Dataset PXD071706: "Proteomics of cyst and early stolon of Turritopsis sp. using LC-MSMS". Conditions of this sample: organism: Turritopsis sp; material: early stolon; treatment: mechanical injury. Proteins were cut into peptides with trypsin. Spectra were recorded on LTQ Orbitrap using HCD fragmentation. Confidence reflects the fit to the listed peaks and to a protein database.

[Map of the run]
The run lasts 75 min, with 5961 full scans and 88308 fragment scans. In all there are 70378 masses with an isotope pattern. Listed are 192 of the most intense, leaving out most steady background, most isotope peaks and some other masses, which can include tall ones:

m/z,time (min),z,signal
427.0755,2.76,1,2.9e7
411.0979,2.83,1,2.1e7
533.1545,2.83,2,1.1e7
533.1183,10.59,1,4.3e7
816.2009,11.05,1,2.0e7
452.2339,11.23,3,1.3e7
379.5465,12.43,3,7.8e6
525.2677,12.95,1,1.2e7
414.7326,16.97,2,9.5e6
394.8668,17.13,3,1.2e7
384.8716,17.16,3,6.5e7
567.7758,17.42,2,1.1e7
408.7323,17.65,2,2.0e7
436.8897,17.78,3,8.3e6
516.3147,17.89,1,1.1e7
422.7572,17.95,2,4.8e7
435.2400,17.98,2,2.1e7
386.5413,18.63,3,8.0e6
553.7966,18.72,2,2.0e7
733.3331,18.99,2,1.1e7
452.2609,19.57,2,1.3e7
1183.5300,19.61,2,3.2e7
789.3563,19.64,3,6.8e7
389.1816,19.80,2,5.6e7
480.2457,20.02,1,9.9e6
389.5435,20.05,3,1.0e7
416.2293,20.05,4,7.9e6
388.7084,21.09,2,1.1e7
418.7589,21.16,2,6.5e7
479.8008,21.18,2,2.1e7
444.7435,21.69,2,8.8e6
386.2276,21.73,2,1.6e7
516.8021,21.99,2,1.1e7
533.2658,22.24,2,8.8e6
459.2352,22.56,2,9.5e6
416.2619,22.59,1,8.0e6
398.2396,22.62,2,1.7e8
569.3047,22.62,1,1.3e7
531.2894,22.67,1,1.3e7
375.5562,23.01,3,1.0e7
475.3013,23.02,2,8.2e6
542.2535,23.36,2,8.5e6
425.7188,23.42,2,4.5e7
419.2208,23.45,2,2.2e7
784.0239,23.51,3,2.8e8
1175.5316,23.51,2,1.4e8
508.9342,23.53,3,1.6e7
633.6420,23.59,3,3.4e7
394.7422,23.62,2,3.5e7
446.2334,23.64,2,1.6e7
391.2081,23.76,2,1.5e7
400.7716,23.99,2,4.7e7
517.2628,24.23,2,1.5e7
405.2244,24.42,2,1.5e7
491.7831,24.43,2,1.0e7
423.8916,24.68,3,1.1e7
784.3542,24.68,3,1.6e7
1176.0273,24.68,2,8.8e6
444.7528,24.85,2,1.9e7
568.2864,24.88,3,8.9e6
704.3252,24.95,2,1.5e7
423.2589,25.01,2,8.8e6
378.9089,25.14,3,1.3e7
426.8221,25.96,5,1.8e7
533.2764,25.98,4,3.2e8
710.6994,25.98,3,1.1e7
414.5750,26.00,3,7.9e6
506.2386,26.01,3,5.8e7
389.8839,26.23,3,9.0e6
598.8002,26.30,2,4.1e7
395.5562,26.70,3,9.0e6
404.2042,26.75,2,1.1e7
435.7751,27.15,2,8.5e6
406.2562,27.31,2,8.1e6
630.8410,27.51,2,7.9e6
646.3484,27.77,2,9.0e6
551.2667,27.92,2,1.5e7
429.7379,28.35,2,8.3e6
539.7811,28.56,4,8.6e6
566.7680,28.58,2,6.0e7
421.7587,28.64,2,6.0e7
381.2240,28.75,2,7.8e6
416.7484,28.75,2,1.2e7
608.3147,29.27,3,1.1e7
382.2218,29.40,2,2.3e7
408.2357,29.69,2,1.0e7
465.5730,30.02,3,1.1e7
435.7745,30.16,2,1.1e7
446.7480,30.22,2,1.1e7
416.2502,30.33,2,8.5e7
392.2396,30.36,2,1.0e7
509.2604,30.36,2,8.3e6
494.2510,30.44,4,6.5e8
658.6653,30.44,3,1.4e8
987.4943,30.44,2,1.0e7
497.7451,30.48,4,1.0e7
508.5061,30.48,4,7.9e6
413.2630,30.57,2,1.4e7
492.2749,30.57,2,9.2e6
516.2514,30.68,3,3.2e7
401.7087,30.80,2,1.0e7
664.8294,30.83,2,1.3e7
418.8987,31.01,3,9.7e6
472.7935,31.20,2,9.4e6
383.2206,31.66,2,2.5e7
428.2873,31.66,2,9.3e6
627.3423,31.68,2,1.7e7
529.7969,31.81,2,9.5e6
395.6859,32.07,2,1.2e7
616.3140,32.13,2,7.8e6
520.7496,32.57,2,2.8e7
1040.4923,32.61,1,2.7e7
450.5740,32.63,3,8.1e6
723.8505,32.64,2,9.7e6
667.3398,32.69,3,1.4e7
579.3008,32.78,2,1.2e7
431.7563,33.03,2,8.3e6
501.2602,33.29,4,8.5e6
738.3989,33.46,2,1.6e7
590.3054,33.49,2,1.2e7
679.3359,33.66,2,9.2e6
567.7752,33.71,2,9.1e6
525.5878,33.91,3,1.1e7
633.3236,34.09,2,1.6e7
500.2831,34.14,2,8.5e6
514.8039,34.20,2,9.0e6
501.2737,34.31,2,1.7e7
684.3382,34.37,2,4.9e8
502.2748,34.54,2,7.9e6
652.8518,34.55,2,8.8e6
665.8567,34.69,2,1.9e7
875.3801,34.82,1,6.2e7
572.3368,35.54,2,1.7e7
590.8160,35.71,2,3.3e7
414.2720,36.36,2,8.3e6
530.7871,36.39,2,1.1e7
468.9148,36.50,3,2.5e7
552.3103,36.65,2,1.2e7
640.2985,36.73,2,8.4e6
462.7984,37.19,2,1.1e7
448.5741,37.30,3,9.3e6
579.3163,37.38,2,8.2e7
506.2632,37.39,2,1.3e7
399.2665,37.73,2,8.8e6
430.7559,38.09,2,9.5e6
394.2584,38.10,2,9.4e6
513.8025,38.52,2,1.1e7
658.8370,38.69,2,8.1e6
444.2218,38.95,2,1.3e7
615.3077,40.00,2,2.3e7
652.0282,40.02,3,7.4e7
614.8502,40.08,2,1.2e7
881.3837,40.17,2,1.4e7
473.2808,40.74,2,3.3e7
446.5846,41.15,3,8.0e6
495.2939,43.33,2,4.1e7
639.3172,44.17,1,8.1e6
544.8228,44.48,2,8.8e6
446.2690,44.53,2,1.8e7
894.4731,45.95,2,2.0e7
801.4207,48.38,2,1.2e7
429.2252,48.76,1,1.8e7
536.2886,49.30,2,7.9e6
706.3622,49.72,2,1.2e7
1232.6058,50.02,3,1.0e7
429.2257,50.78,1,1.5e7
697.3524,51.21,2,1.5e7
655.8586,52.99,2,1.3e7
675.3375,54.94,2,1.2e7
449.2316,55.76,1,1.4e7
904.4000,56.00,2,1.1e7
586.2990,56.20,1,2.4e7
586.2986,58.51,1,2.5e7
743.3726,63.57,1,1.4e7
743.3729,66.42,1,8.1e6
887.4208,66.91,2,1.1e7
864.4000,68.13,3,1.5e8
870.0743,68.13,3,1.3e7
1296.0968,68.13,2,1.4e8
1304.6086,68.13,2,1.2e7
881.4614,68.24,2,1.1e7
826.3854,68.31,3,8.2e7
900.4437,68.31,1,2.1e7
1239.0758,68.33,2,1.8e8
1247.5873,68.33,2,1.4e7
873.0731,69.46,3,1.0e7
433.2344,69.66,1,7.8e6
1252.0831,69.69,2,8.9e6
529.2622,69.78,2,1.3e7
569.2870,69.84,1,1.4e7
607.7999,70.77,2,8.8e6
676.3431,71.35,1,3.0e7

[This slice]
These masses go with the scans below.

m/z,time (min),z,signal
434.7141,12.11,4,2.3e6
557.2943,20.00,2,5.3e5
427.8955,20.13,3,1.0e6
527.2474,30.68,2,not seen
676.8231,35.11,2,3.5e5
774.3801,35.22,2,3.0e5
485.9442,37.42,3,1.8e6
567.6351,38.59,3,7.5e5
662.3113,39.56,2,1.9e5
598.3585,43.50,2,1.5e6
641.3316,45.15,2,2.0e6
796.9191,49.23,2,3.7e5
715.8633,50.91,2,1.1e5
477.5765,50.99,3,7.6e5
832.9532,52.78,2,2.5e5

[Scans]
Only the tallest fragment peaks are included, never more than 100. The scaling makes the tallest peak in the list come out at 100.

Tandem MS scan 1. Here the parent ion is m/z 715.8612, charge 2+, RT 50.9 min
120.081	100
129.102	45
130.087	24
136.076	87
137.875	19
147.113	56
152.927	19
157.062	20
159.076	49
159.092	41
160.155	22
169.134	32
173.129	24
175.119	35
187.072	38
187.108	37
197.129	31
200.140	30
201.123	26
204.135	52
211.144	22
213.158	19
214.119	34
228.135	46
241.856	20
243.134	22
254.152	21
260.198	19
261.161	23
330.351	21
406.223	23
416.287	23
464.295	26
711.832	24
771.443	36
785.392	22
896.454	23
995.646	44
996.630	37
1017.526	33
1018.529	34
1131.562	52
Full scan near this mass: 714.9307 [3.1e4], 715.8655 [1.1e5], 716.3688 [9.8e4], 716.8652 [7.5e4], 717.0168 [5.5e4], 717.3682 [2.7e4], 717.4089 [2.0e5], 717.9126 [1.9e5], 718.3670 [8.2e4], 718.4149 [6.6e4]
ID: DAINDMGLHFLGK
Probability correct: 0.99
Assigned peaks: 120.081 -> F immonium; 129.102 -> y1-H2O; 130.087 -> y1-NH3; 147.113 -> y1; 159.076 -> a2; 187.072 -> b2; 187.108 -> y2-NH3; 204.135 -> y2; 464.295 -> y4; 771.443 -> y7; 1017.526 -> y9; 1018.529 -> y9 13C; 1131.562 -> y10

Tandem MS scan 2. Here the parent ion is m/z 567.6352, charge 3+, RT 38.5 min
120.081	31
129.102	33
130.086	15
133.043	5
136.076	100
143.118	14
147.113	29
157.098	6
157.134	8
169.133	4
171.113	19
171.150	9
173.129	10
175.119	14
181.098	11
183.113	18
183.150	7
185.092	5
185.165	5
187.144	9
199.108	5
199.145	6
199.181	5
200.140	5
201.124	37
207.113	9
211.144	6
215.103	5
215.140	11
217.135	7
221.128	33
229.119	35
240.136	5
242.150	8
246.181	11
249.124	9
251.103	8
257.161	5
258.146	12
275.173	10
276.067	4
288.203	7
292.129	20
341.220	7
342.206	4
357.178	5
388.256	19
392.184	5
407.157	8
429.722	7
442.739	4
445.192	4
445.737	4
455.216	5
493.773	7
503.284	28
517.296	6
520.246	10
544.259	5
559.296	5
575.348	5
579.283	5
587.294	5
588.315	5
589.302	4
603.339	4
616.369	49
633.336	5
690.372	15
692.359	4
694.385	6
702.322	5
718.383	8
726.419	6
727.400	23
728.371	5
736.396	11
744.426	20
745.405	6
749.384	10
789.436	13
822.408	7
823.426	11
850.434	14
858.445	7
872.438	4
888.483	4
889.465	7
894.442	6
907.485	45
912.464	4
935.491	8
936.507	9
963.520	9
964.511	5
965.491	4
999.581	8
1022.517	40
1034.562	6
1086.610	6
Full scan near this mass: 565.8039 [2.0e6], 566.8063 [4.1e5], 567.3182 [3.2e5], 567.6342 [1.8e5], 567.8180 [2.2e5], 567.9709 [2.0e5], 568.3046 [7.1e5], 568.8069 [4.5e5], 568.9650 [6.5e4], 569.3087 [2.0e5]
ID: TFQTHSPIVDSIEVK
Probability correct: 0.99
Assigned peaks: 120.081 -> F immonium; 129.102 -> y1-H2O; 130.086 -> y1-NH3; 147.113 -> y1; 221.128 -> a2; 246.181 -> y2; 249.124 -> b2; 575.348 -> y5; 603.339 -> y11-H2O^2; 690.372 -> y6; 702.322 -> b6; 718.383 -> y13-NH3^2; 728.371 -> b13^2; 789.436 -> y7; 894.442 -> b8-H2O; 912.464 -> b8; 999.581 -> y9; 1086.610 -> y10

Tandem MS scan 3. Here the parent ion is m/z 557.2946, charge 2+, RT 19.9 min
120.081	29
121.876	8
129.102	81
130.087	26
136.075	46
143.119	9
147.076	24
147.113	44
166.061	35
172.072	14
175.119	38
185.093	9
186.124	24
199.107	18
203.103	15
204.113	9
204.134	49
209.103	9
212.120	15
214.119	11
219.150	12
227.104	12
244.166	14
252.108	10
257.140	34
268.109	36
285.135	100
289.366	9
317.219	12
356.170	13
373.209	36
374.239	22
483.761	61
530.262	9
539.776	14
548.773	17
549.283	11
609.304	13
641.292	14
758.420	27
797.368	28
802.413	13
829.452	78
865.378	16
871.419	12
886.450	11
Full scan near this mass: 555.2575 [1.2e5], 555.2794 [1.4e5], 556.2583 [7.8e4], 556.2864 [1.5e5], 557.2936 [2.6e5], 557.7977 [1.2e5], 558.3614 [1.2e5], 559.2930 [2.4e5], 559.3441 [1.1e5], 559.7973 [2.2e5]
ID: FHAGNNVGIGK
Probability correct: 0.99
Assigned peaks: 120.081 -> F immonium; 129.102 -> y1-H2O; 130.087 -> y1-NH3; 147.113 -> y1; 172.072 -> GN internal; 186.124 -> y2-H2O; 204.134 -> y2; 209.103 -> HA internal; 214.119 -> NV internal; 257.140 -> a2; 285.135 -> b2; 317.219 -> y3; 356.170 -> b3; 374.239 -> y4; 483.761 -> y10^2; 758.420 -> y8; 797.368 -> b8; 829.452 -> y9

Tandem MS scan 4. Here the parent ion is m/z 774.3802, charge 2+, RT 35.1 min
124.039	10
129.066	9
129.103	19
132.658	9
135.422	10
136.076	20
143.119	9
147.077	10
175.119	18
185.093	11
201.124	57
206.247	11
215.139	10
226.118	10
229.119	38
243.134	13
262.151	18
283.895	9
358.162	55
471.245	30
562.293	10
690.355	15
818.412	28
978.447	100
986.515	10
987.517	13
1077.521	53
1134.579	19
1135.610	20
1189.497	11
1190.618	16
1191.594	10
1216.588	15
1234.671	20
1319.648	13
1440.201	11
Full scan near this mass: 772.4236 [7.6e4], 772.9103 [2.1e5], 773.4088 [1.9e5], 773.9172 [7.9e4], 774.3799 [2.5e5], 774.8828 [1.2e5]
ID: DIELVC[+57.0215]QQSNVSR
Probability correct: 0.99
Assigned peaks: 175.119 -> y1; 201.124 -> a2; 215.139 -> IE-CO internal; 229.119 -> b2; 243.134 -> IE internal; 262.151 -> y2; 358.162 -> b3; 471.245 -> b4; 562.293 -> y5; 690.355 -> y6; 818.412 -> y7; 978.447 -> y8; 1077.521 -> y9; 1319.648 -> y11

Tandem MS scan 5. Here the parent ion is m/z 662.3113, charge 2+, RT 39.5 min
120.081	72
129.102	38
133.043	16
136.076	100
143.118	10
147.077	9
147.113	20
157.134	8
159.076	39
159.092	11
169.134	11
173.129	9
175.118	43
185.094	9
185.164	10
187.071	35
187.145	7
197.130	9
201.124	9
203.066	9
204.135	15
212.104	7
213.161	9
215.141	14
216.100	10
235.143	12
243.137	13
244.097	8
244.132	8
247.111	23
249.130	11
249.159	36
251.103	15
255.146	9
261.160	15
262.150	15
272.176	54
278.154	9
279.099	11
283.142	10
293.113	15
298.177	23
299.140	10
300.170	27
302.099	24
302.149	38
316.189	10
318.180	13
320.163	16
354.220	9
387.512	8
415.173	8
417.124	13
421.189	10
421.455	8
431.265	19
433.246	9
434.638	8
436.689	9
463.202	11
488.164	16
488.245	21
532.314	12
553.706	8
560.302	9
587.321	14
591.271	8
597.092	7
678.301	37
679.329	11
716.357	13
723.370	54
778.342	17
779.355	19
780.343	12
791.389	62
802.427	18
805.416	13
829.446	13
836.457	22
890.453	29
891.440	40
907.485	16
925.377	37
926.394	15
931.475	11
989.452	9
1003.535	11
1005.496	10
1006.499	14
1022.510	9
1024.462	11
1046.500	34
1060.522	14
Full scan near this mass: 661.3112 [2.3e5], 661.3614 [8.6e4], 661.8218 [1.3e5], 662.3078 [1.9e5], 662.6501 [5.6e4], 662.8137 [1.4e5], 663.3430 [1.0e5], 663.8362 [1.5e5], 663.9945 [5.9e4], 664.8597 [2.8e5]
ID: DADDAIYELNGK
Probability correct: 0.99
Assigned peaks: 129.102 -> y1-H2O; 136.076 -> Y immonium; 147.113 -> y1; 159.076 -> a2; 187.071 -> b2; 204.135 -> y2; 302.099 -> b3; 318.180 -> y3; 417.124 -> b4; 431.265 -> y4; 488.164 -> b5; 560.302 -> y5; 723.370 -> y6; 836.457 -> y7; 890.453 -> y8-NH3; 907.485 -> y8; 1005.496 -> y9-NH3; 1022.510 -> y9

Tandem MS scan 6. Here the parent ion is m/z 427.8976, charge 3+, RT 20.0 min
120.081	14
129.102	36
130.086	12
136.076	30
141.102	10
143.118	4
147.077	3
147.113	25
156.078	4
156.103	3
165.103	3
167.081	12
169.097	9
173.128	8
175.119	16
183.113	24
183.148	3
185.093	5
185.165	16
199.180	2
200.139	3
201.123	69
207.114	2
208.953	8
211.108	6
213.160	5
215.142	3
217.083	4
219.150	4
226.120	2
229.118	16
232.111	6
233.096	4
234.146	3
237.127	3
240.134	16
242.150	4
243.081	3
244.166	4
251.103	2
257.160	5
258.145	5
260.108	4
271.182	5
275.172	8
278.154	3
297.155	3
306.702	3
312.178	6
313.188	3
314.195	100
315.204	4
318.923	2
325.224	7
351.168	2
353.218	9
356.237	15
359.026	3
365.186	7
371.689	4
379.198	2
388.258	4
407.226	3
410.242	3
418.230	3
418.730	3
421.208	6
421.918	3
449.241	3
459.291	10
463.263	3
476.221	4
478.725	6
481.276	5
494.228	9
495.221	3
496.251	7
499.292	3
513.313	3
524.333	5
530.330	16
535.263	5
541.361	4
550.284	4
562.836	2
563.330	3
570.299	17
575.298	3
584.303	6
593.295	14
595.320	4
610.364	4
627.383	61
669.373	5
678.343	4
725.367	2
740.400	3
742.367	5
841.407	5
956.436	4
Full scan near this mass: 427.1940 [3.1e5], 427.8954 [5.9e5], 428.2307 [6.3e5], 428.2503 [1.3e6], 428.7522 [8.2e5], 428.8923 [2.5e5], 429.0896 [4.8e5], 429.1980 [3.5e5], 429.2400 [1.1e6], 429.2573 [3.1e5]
ID: VIIDYQTHHR
Probability correct: 0.90
Assigned peaks: 136.076 -> Y immonium; 175.119 -> y1; 185.165 -> a2; 213.160 -> b2; 312.178 -> y2; 421.208 -> y6^2; 449.241 -> y3; 478.725 -> y7^2; 535.263 -> y8^2; 550.284 -> y4; 678.343 -> y5; 841.407 -> y6; 956.436 -> y7

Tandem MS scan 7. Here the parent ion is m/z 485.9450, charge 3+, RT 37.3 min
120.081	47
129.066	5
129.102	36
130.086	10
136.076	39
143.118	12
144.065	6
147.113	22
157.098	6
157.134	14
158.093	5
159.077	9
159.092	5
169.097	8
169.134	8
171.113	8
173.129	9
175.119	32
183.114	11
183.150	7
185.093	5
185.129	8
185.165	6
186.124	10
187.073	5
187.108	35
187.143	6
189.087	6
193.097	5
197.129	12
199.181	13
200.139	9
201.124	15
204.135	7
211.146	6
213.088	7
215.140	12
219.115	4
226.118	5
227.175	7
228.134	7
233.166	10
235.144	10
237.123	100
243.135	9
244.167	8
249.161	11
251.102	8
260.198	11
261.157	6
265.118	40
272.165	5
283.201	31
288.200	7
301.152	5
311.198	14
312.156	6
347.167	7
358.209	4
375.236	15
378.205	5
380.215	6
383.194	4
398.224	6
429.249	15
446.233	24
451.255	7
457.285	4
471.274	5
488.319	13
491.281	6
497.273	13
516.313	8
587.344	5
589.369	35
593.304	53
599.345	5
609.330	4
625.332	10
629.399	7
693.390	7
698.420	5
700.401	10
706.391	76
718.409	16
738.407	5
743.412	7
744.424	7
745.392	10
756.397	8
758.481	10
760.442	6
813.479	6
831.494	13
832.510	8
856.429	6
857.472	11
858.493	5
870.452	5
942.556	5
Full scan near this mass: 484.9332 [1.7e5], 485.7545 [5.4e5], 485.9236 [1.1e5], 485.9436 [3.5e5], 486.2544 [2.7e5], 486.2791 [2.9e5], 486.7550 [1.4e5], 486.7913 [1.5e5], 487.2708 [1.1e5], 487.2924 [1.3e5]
ID: GKDPVQLETLSIR
Probability correct: 0.99
Assigned peaks: 158.093 -> y1-NH3; 169.097 -> b2-NH3; 175.119 -> y1; 186.124 -> b2; 288.200 -> y2; 301.152 -> b3; 358.209 -> y3-NH3; 375.236 -> y3; 471.274 -> y8-H2O^2; 488.319 -> y4; 497.273 -> b5; 589.369 -> y5; 625.332 -> b6; 700.401 -> y6-H2O; 718.409 -> y6; 738.407 -> b7; 813.479 -> y7-H2O; 831.494 -> y7

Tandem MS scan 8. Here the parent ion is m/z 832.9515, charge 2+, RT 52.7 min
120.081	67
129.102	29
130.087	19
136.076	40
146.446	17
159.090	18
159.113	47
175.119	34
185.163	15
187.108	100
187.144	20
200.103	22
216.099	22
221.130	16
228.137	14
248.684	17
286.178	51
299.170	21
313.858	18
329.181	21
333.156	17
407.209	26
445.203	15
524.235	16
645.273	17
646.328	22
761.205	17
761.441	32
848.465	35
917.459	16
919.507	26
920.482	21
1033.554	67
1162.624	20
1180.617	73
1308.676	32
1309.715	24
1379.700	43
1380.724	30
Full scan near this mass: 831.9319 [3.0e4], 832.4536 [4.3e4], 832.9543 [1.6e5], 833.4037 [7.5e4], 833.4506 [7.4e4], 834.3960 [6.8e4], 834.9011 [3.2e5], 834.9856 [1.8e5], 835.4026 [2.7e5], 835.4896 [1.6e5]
ID: SVVAQFNASQLITMR
Probability correct: 0.99
Assigned peaks: 120.081 -> F immonium; 159.113 -> a2; 175.119 -> y1; 187.108 -> b2; 200.103 -> AQ internal; 216.099 -> SQ internal; 286.178 -> b3; 299.170 -> VAQ internal; 329.181 -> SQL internal; 333.156 -> FNA internal; 407.209 -> y3; 646.328 -> y11-NH3^2; 761.441 -> y6; 848.465 -> y7; 919.507 -> y8; 1033.554 -> y9; 1162.624 -> y10-H2O; 1180.617 -> y10; 1308.676 -> y11; 1379.700 -> y12

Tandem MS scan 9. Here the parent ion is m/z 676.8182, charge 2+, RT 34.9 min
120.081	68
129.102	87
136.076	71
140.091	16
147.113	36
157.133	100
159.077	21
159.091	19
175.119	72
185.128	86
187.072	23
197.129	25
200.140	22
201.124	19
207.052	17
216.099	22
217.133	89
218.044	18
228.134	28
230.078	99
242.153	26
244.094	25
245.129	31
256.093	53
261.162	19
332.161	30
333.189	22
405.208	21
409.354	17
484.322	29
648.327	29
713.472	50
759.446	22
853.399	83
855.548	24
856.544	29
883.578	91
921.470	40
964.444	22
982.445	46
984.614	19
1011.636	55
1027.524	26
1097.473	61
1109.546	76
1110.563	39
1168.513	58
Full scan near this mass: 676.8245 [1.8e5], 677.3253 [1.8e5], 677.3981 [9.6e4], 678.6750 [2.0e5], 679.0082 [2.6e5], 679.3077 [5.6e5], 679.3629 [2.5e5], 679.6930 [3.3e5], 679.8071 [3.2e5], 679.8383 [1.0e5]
ID: none found

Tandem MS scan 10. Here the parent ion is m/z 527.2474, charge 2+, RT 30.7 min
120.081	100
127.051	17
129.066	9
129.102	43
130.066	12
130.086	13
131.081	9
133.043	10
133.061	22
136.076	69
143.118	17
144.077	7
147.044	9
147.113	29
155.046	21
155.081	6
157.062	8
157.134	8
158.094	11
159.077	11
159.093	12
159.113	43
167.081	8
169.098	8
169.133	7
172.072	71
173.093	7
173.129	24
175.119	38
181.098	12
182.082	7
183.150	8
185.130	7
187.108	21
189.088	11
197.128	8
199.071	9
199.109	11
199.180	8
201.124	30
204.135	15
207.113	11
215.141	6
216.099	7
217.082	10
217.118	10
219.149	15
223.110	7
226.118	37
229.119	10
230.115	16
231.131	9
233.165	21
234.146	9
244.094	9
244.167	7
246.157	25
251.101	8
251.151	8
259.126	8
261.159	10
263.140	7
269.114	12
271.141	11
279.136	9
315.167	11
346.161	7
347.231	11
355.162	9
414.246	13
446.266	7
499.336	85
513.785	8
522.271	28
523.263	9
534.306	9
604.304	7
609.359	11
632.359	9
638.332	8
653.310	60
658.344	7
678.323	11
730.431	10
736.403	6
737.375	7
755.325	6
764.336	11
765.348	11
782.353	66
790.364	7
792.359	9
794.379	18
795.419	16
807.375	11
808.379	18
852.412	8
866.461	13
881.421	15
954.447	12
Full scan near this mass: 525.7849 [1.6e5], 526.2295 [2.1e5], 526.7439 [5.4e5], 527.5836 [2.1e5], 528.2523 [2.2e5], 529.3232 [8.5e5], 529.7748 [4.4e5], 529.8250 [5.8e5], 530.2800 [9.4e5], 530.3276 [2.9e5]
ID: GNVEMFEAR via the M+1 peak
Probability correct: 0.99
Assigned peaks: 120.081 -> F immonium; 144.077 -> a2; 155.046 -> b2-NH3; 158.094 -> y1-NH3; 172.072 -> b2; 175.119 -> y1; 246.157 -> y2; 271.141 -> b3; 522.271 -> y4; 653.310 -> y5; 764.336 -> y6-H2O; 782.353 -> y6; 881.421 -> y7

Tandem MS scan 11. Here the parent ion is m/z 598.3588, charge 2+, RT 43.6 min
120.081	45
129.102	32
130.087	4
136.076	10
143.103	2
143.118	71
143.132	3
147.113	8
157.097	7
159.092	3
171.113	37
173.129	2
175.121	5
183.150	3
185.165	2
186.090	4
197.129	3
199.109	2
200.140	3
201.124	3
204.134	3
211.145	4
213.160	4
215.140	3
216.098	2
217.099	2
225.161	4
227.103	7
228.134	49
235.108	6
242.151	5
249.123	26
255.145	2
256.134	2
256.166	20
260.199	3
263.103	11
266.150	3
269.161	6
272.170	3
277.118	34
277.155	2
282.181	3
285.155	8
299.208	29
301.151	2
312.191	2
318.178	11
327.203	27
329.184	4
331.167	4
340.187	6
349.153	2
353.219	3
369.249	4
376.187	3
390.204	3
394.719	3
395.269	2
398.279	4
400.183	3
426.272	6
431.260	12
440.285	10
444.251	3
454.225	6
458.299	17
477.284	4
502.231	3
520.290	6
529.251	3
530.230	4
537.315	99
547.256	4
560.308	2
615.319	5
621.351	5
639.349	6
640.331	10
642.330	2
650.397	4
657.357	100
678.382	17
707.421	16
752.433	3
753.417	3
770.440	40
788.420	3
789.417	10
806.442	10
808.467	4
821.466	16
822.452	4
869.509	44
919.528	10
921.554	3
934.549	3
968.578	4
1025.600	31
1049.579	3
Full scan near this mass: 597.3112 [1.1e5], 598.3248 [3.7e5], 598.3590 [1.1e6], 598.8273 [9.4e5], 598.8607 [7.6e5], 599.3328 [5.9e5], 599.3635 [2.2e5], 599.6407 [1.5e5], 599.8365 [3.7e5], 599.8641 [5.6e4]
ID: AVGVVLPELNGK
Probability correct: 0.99
Assigned peaks: 129.102 -> y1-H2O; 130.087 -> y1-NH3; 143.118 -> a2; 147.113 -> y1; 157.097 -> VG internal; 171.113 -> b2; 183.150 -> LP-CO internal; 185.165 -> VL-CO internal; 199.109 -> PE-CO internal; 200.140 -> a3; 204.134 -> y2; 211.145 -> LP internal; 213.160 -> VL internal; 227.103 -> PE internal; 228.134 -> b3; 256.166 -> VGV internal; 285.155 -> LNG internal; 299.208 -> a4; 301.151 -> y3-NH3; 318.178 -> y3; 327.203 -> b4; 329.184 -> y6^2; 340.187 -> LPE internal; 369.249 -> GVVL internal; 398.279 -> a5; 426.272 -> b5; 431.260 -> y4; 560.308 -> y5; 639.349 -> y6-H2O; 640.331 -> y6-NH3; 657.357 -> y6; 752.433 -> y7-H2O; 753.417 -> y7-NH3; 770.440 -> y7; 869.509 -> y8; 968.578 -> y9; 1025.600 -> y10
Apparently also in the isolation window: FDLNGIPPAPR, 2+, precursor 598.83. Ions: 175.121 -> y1; 263.103 -> b2; 272.170 -> y2; 376.187 -> b3; 537.315 -> y5; 650.397 -> y6; 707.421 -> y7; 821.466 -> y8; 934.549 -> y9; 1049.579 -> y10

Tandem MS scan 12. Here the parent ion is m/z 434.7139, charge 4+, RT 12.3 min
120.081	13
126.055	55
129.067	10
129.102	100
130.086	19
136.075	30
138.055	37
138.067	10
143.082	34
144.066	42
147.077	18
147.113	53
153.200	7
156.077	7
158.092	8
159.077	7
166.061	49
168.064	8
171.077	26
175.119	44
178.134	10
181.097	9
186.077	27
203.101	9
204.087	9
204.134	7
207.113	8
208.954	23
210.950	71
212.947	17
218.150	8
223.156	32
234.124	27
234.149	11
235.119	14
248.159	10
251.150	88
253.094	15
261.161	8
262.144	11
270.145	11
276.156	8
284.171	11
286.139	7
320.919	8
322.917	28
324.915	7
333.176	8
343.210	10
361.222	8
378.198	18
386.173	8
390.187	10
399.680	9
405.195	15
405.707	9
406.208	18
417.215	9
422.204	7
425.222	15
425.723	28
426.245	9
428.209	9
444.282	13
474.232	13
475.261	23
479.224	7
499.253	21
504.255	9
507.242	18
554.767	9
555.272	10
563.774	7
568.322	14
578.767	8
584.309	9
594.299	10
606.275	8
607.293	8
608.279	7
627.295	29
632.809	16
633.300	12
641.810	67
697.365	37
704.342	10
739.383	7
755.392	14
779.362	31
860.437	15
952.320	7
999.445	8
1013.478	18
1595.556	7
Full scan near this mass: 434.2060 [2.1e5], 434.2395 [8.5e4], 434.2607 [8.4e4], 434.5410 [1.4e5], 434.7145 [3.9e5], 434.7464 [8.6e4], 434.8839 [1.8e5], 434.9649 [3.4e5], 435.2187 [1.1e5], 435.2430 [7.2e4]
ID: no reliable match

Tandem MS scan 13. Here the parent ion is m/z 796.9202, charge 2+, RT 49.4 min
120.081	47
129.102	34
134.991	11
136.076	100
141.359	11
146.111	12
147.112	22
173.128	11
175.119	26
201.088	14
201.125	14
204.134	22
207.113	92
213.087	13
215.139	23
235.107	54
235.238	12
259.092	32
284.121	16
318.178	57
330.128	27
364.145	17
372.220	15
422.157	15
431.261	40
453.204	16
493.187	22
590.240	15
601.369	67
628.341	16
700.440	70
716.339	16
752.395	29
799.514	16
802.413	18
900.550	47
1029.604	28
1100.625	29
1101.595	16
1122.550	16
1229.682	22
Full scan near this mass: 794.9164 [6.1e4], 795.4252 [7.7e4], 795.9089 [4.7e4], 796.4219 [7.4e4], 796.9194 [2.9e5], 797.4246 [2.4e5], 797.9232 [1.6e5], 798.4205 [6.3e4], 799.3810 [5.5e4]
ID: AYEEAETVVGIINGK
Probability correct: 0.99
Assigned peaks: 129.102 -> y1-H2O; 136.076 -> Y immonium; 147.112 -> y1; 173.128 -> TV-CO internal; 201.088 -> EA internal; 201.125 -> TV internal; 204.134 -> y2; 207.113 -> a2; 235.107 -> b2; 259.092 -> EE internal; 318.178 -> y3; 330.128 -> EEA internal; 364.145 -> b3; 422.157 -> YEE internal; 431.261 -> y4; 493.187 -> b4; 601.369 -> y6; 700.440 -> y7; 752.395 -> y14-H2O^2; 799.514 -> y8; 900.550 -> y9; 1029.604 -> y10; 1100.625 -> y11; 1229.682 -> y12

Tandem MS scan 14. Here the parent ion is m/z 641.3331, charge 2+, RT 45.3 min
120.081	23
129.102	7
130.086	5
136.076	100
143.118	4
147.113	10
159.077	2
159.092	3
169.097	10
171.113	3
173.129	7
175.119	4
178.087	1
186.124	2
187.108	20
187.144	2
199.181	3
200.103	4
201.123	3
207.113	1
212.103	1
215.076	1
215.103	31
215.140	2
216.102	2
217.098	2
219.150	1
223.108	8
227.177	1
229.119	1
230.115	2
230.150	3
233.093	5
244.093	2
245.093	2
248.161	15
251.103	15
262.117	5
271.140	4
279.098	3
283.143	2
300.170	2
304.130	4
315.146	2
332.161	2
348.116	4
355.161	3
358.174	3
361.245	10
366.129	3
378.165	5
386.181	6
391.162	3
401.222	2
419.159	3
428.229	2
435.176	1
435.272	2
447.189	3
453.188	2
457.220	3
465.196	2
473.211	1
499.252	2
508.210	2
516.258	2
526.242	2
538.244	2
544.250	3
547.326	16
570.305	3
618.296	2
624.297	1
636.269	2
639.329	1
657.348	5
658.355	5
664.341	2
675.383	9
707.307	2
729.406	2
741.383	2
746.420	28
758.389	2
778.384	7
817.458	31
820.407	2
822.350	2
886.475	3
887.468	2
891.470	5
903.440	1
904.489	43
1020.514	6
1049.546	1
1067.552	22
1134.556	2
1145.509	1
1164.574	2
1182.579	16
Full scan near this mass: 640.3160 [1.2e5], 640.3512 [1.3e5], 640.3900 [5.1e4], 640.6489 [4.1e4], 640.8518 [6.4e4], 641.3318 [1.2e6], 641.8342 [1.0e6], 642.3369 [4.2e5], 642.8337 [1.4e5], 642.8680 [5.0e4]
ID: VDYSAAQWLTK
Probability correct: 0.99
Assigned peaks: 129.102 -> y1-H2O; 130.086 -> y1-NH3; 136.076 -> Y immonium; 147.113 -> y1; 159.077 -> SA internal; 159.092 -> W immonium; 187.108 -> a2; 187.144 -> LT-CO internal; 200.103 -> AQ internal; 212.103 -> SAA-H2O internal; 215.103 -> b2; 215.140 -> LT internal; 223.108 -> YS-CO internal; 230.115 -> SAA internal; 230.150 -> y2-H2O; 233.093 -> YS-H2O internal; 248.161 -> y2; 251.103 -> YS internal; 271.140 -> AAQ internal; 279.098 -> DY internal; 300.170 -> WL internal; 315.146 -> QW internal; 358.174 -> SAAQ internal; 361.245 -> y3; 366.129 -> DYS internal; 378.165 -> b3; 386.181 -> AQW internal; 428.229 -> QWL internal; 447.189 -> b4-H2O; 457.220 -> AAQW internal; 465.196 -> b4; 547.326 -> y4; 658.355 -> y5-NH3; 675.383 -> y5; 746.420 -> y6; 817.458 -> y7; 886.475 -> y8-H2O; 887.468 -> y8-NH3; 904.489 -> y8; 1049.546 -> y9-H2O; 1067.552 -> y9; 1164.574 -> y10-H2O; 1182.579 -> y10

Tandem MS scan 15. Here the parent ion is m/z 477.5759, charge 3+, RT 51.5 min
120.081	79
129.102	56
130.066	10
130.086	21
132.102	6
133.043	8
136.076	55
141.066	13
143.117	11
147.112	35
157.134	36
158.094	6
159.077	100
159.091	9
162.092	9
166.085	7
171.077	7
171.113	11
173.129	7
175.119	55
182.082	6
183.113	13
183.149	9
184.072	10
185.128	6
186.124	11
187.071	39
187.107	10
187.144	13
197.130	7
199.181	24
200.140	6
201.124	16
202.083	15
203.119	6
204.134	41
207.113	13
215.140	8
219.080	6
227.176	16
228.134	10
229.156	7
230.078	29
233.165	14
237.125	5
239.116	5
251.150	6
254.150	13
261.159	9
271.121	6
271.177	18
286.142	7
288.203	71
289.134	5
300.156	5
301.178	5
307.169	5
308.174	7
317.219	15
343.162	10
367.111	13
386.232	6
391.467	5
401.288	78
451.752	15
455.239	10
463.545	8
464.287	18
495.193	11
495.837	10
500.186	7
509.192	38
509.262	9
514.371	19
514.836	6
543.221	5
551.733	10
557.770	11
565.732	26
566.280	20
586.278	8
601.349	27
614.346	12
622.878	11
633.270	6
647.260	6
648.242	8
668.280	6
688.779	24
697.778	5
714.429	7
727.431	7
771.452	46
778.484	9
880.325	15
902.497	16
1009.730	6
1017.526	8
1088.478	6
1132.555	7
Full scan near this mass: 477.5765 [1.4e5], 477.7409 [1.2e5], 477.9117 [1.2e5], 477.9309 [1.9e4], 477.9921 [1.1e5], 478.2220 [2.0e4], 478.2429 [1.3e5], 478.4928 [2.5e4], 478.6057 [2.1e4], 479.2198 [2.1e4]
The same neutral mass as scan 1, in a different charge state. Shared peaks include that scan's b2, y1, y2, y4, y7 and y9.
ID: DAINDMGLHFLGK
Probability correct: 0.99
Assigned peaks: 120.081 -> F immonium; 129.102 -> y1-H2O; 130.086 -> y1-NH3; 147.112 -> y1; 159.077 -> a2; 186.124 -> y2-H2O; 187.071 -> b2; 187.107 -> y2-NH3; 204.134 -> y2; 300.156 -> b3; 301.178 -> y5^2; 308.174 -> GLH internal; 317.219 -> y3; 343.162 -> IND internal; 386.232 -> y7^2; 451.752 -> y8^2; 455.239 -> GLHF internal; 464.287 -> y4; 509.262 -> y9^2; 557.770 -> y10-NH3^2; 566.280 -> y10^2; 601.349 -> y5; 714.429 -> y6; 771.452 -> y7; 902.497 -> y8; 1017.526 -> y9

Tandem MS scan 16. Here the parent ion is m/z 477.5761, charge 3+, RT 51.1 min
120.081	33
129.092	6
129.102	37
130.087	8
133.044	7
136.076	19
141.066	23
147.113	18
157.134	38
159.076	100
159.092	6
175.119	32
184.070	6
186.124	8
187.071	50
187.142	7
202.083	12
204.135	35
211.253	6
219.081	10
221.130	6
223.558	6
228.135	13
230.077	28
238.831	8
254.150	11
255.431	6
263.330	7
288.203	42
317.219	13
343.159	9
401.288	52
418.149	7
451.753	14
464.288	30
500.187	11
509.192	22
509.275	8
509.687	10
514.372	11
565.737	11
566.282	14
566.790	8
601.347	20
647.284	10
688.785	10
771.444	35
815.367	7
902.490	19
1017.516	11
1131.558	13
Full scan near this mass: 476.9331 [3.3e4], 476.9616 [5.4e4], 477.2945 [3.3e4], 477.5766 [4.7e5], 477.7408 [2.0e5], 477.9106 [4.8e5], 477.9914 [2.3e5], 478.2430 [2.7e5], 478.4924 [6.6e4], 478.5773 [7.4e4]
Same precursor as scan 15 and at about the same time. Recurring here: that scan's y3, y4, y5, y7, y8, y8^2, y9 and y10^2.
ID: DAINDMGLHFLGK
Probability correct: 0.99
Assigned peaks: 120.081 -> F immonium; 129.102 -> y1-H2O; 130.087 -> y1-NH3; 147.113 -> y1; 159.076 -> a2; 186.124 -> y2-H2O; 187.071 -> b2; 202.083 -> ND-CO internal; 204.135 -> y2; 228.135 -> IN internal; 230.077 -> ND internal; 317.219 -> y3; 343.159 -> IND internal; 451.753 -> y8^2; 464.288 -> y4; 566.282 -> y10^2; 601.347 -> y5; 771.444 -> y7; 902.490 -> y8; 1017.516 -> y9; 1131.558 -> y10

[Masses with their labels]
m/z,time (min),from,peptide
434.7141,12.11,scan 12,unknown
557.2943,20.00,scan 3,FHAGNNVGIGK
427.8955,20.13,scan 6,VIIDYQTHHR
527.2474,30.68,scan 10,GNVEMFEAR via the M+1 peak
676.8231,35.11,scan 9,unknown
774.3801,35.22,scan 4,DIELVC[+57.0215]QQSNVSR
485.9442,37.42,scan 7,GKDPVQLETLSIR
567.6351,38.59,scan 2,TFQTHSPIVDSIEVK
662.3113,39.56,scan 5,DADDAIYELNGK
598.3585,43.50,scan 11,AVGVVLPELNGK
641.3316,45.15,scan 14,VDYSAAQWLTK
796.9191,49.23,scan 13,AYEEAETVVGIINGK
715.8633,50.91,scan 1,DAINDMGLHFLGK
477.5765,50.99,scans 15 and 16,DAINDMGLHFLGK
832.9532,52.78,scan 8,SVVAQFNASQLITMR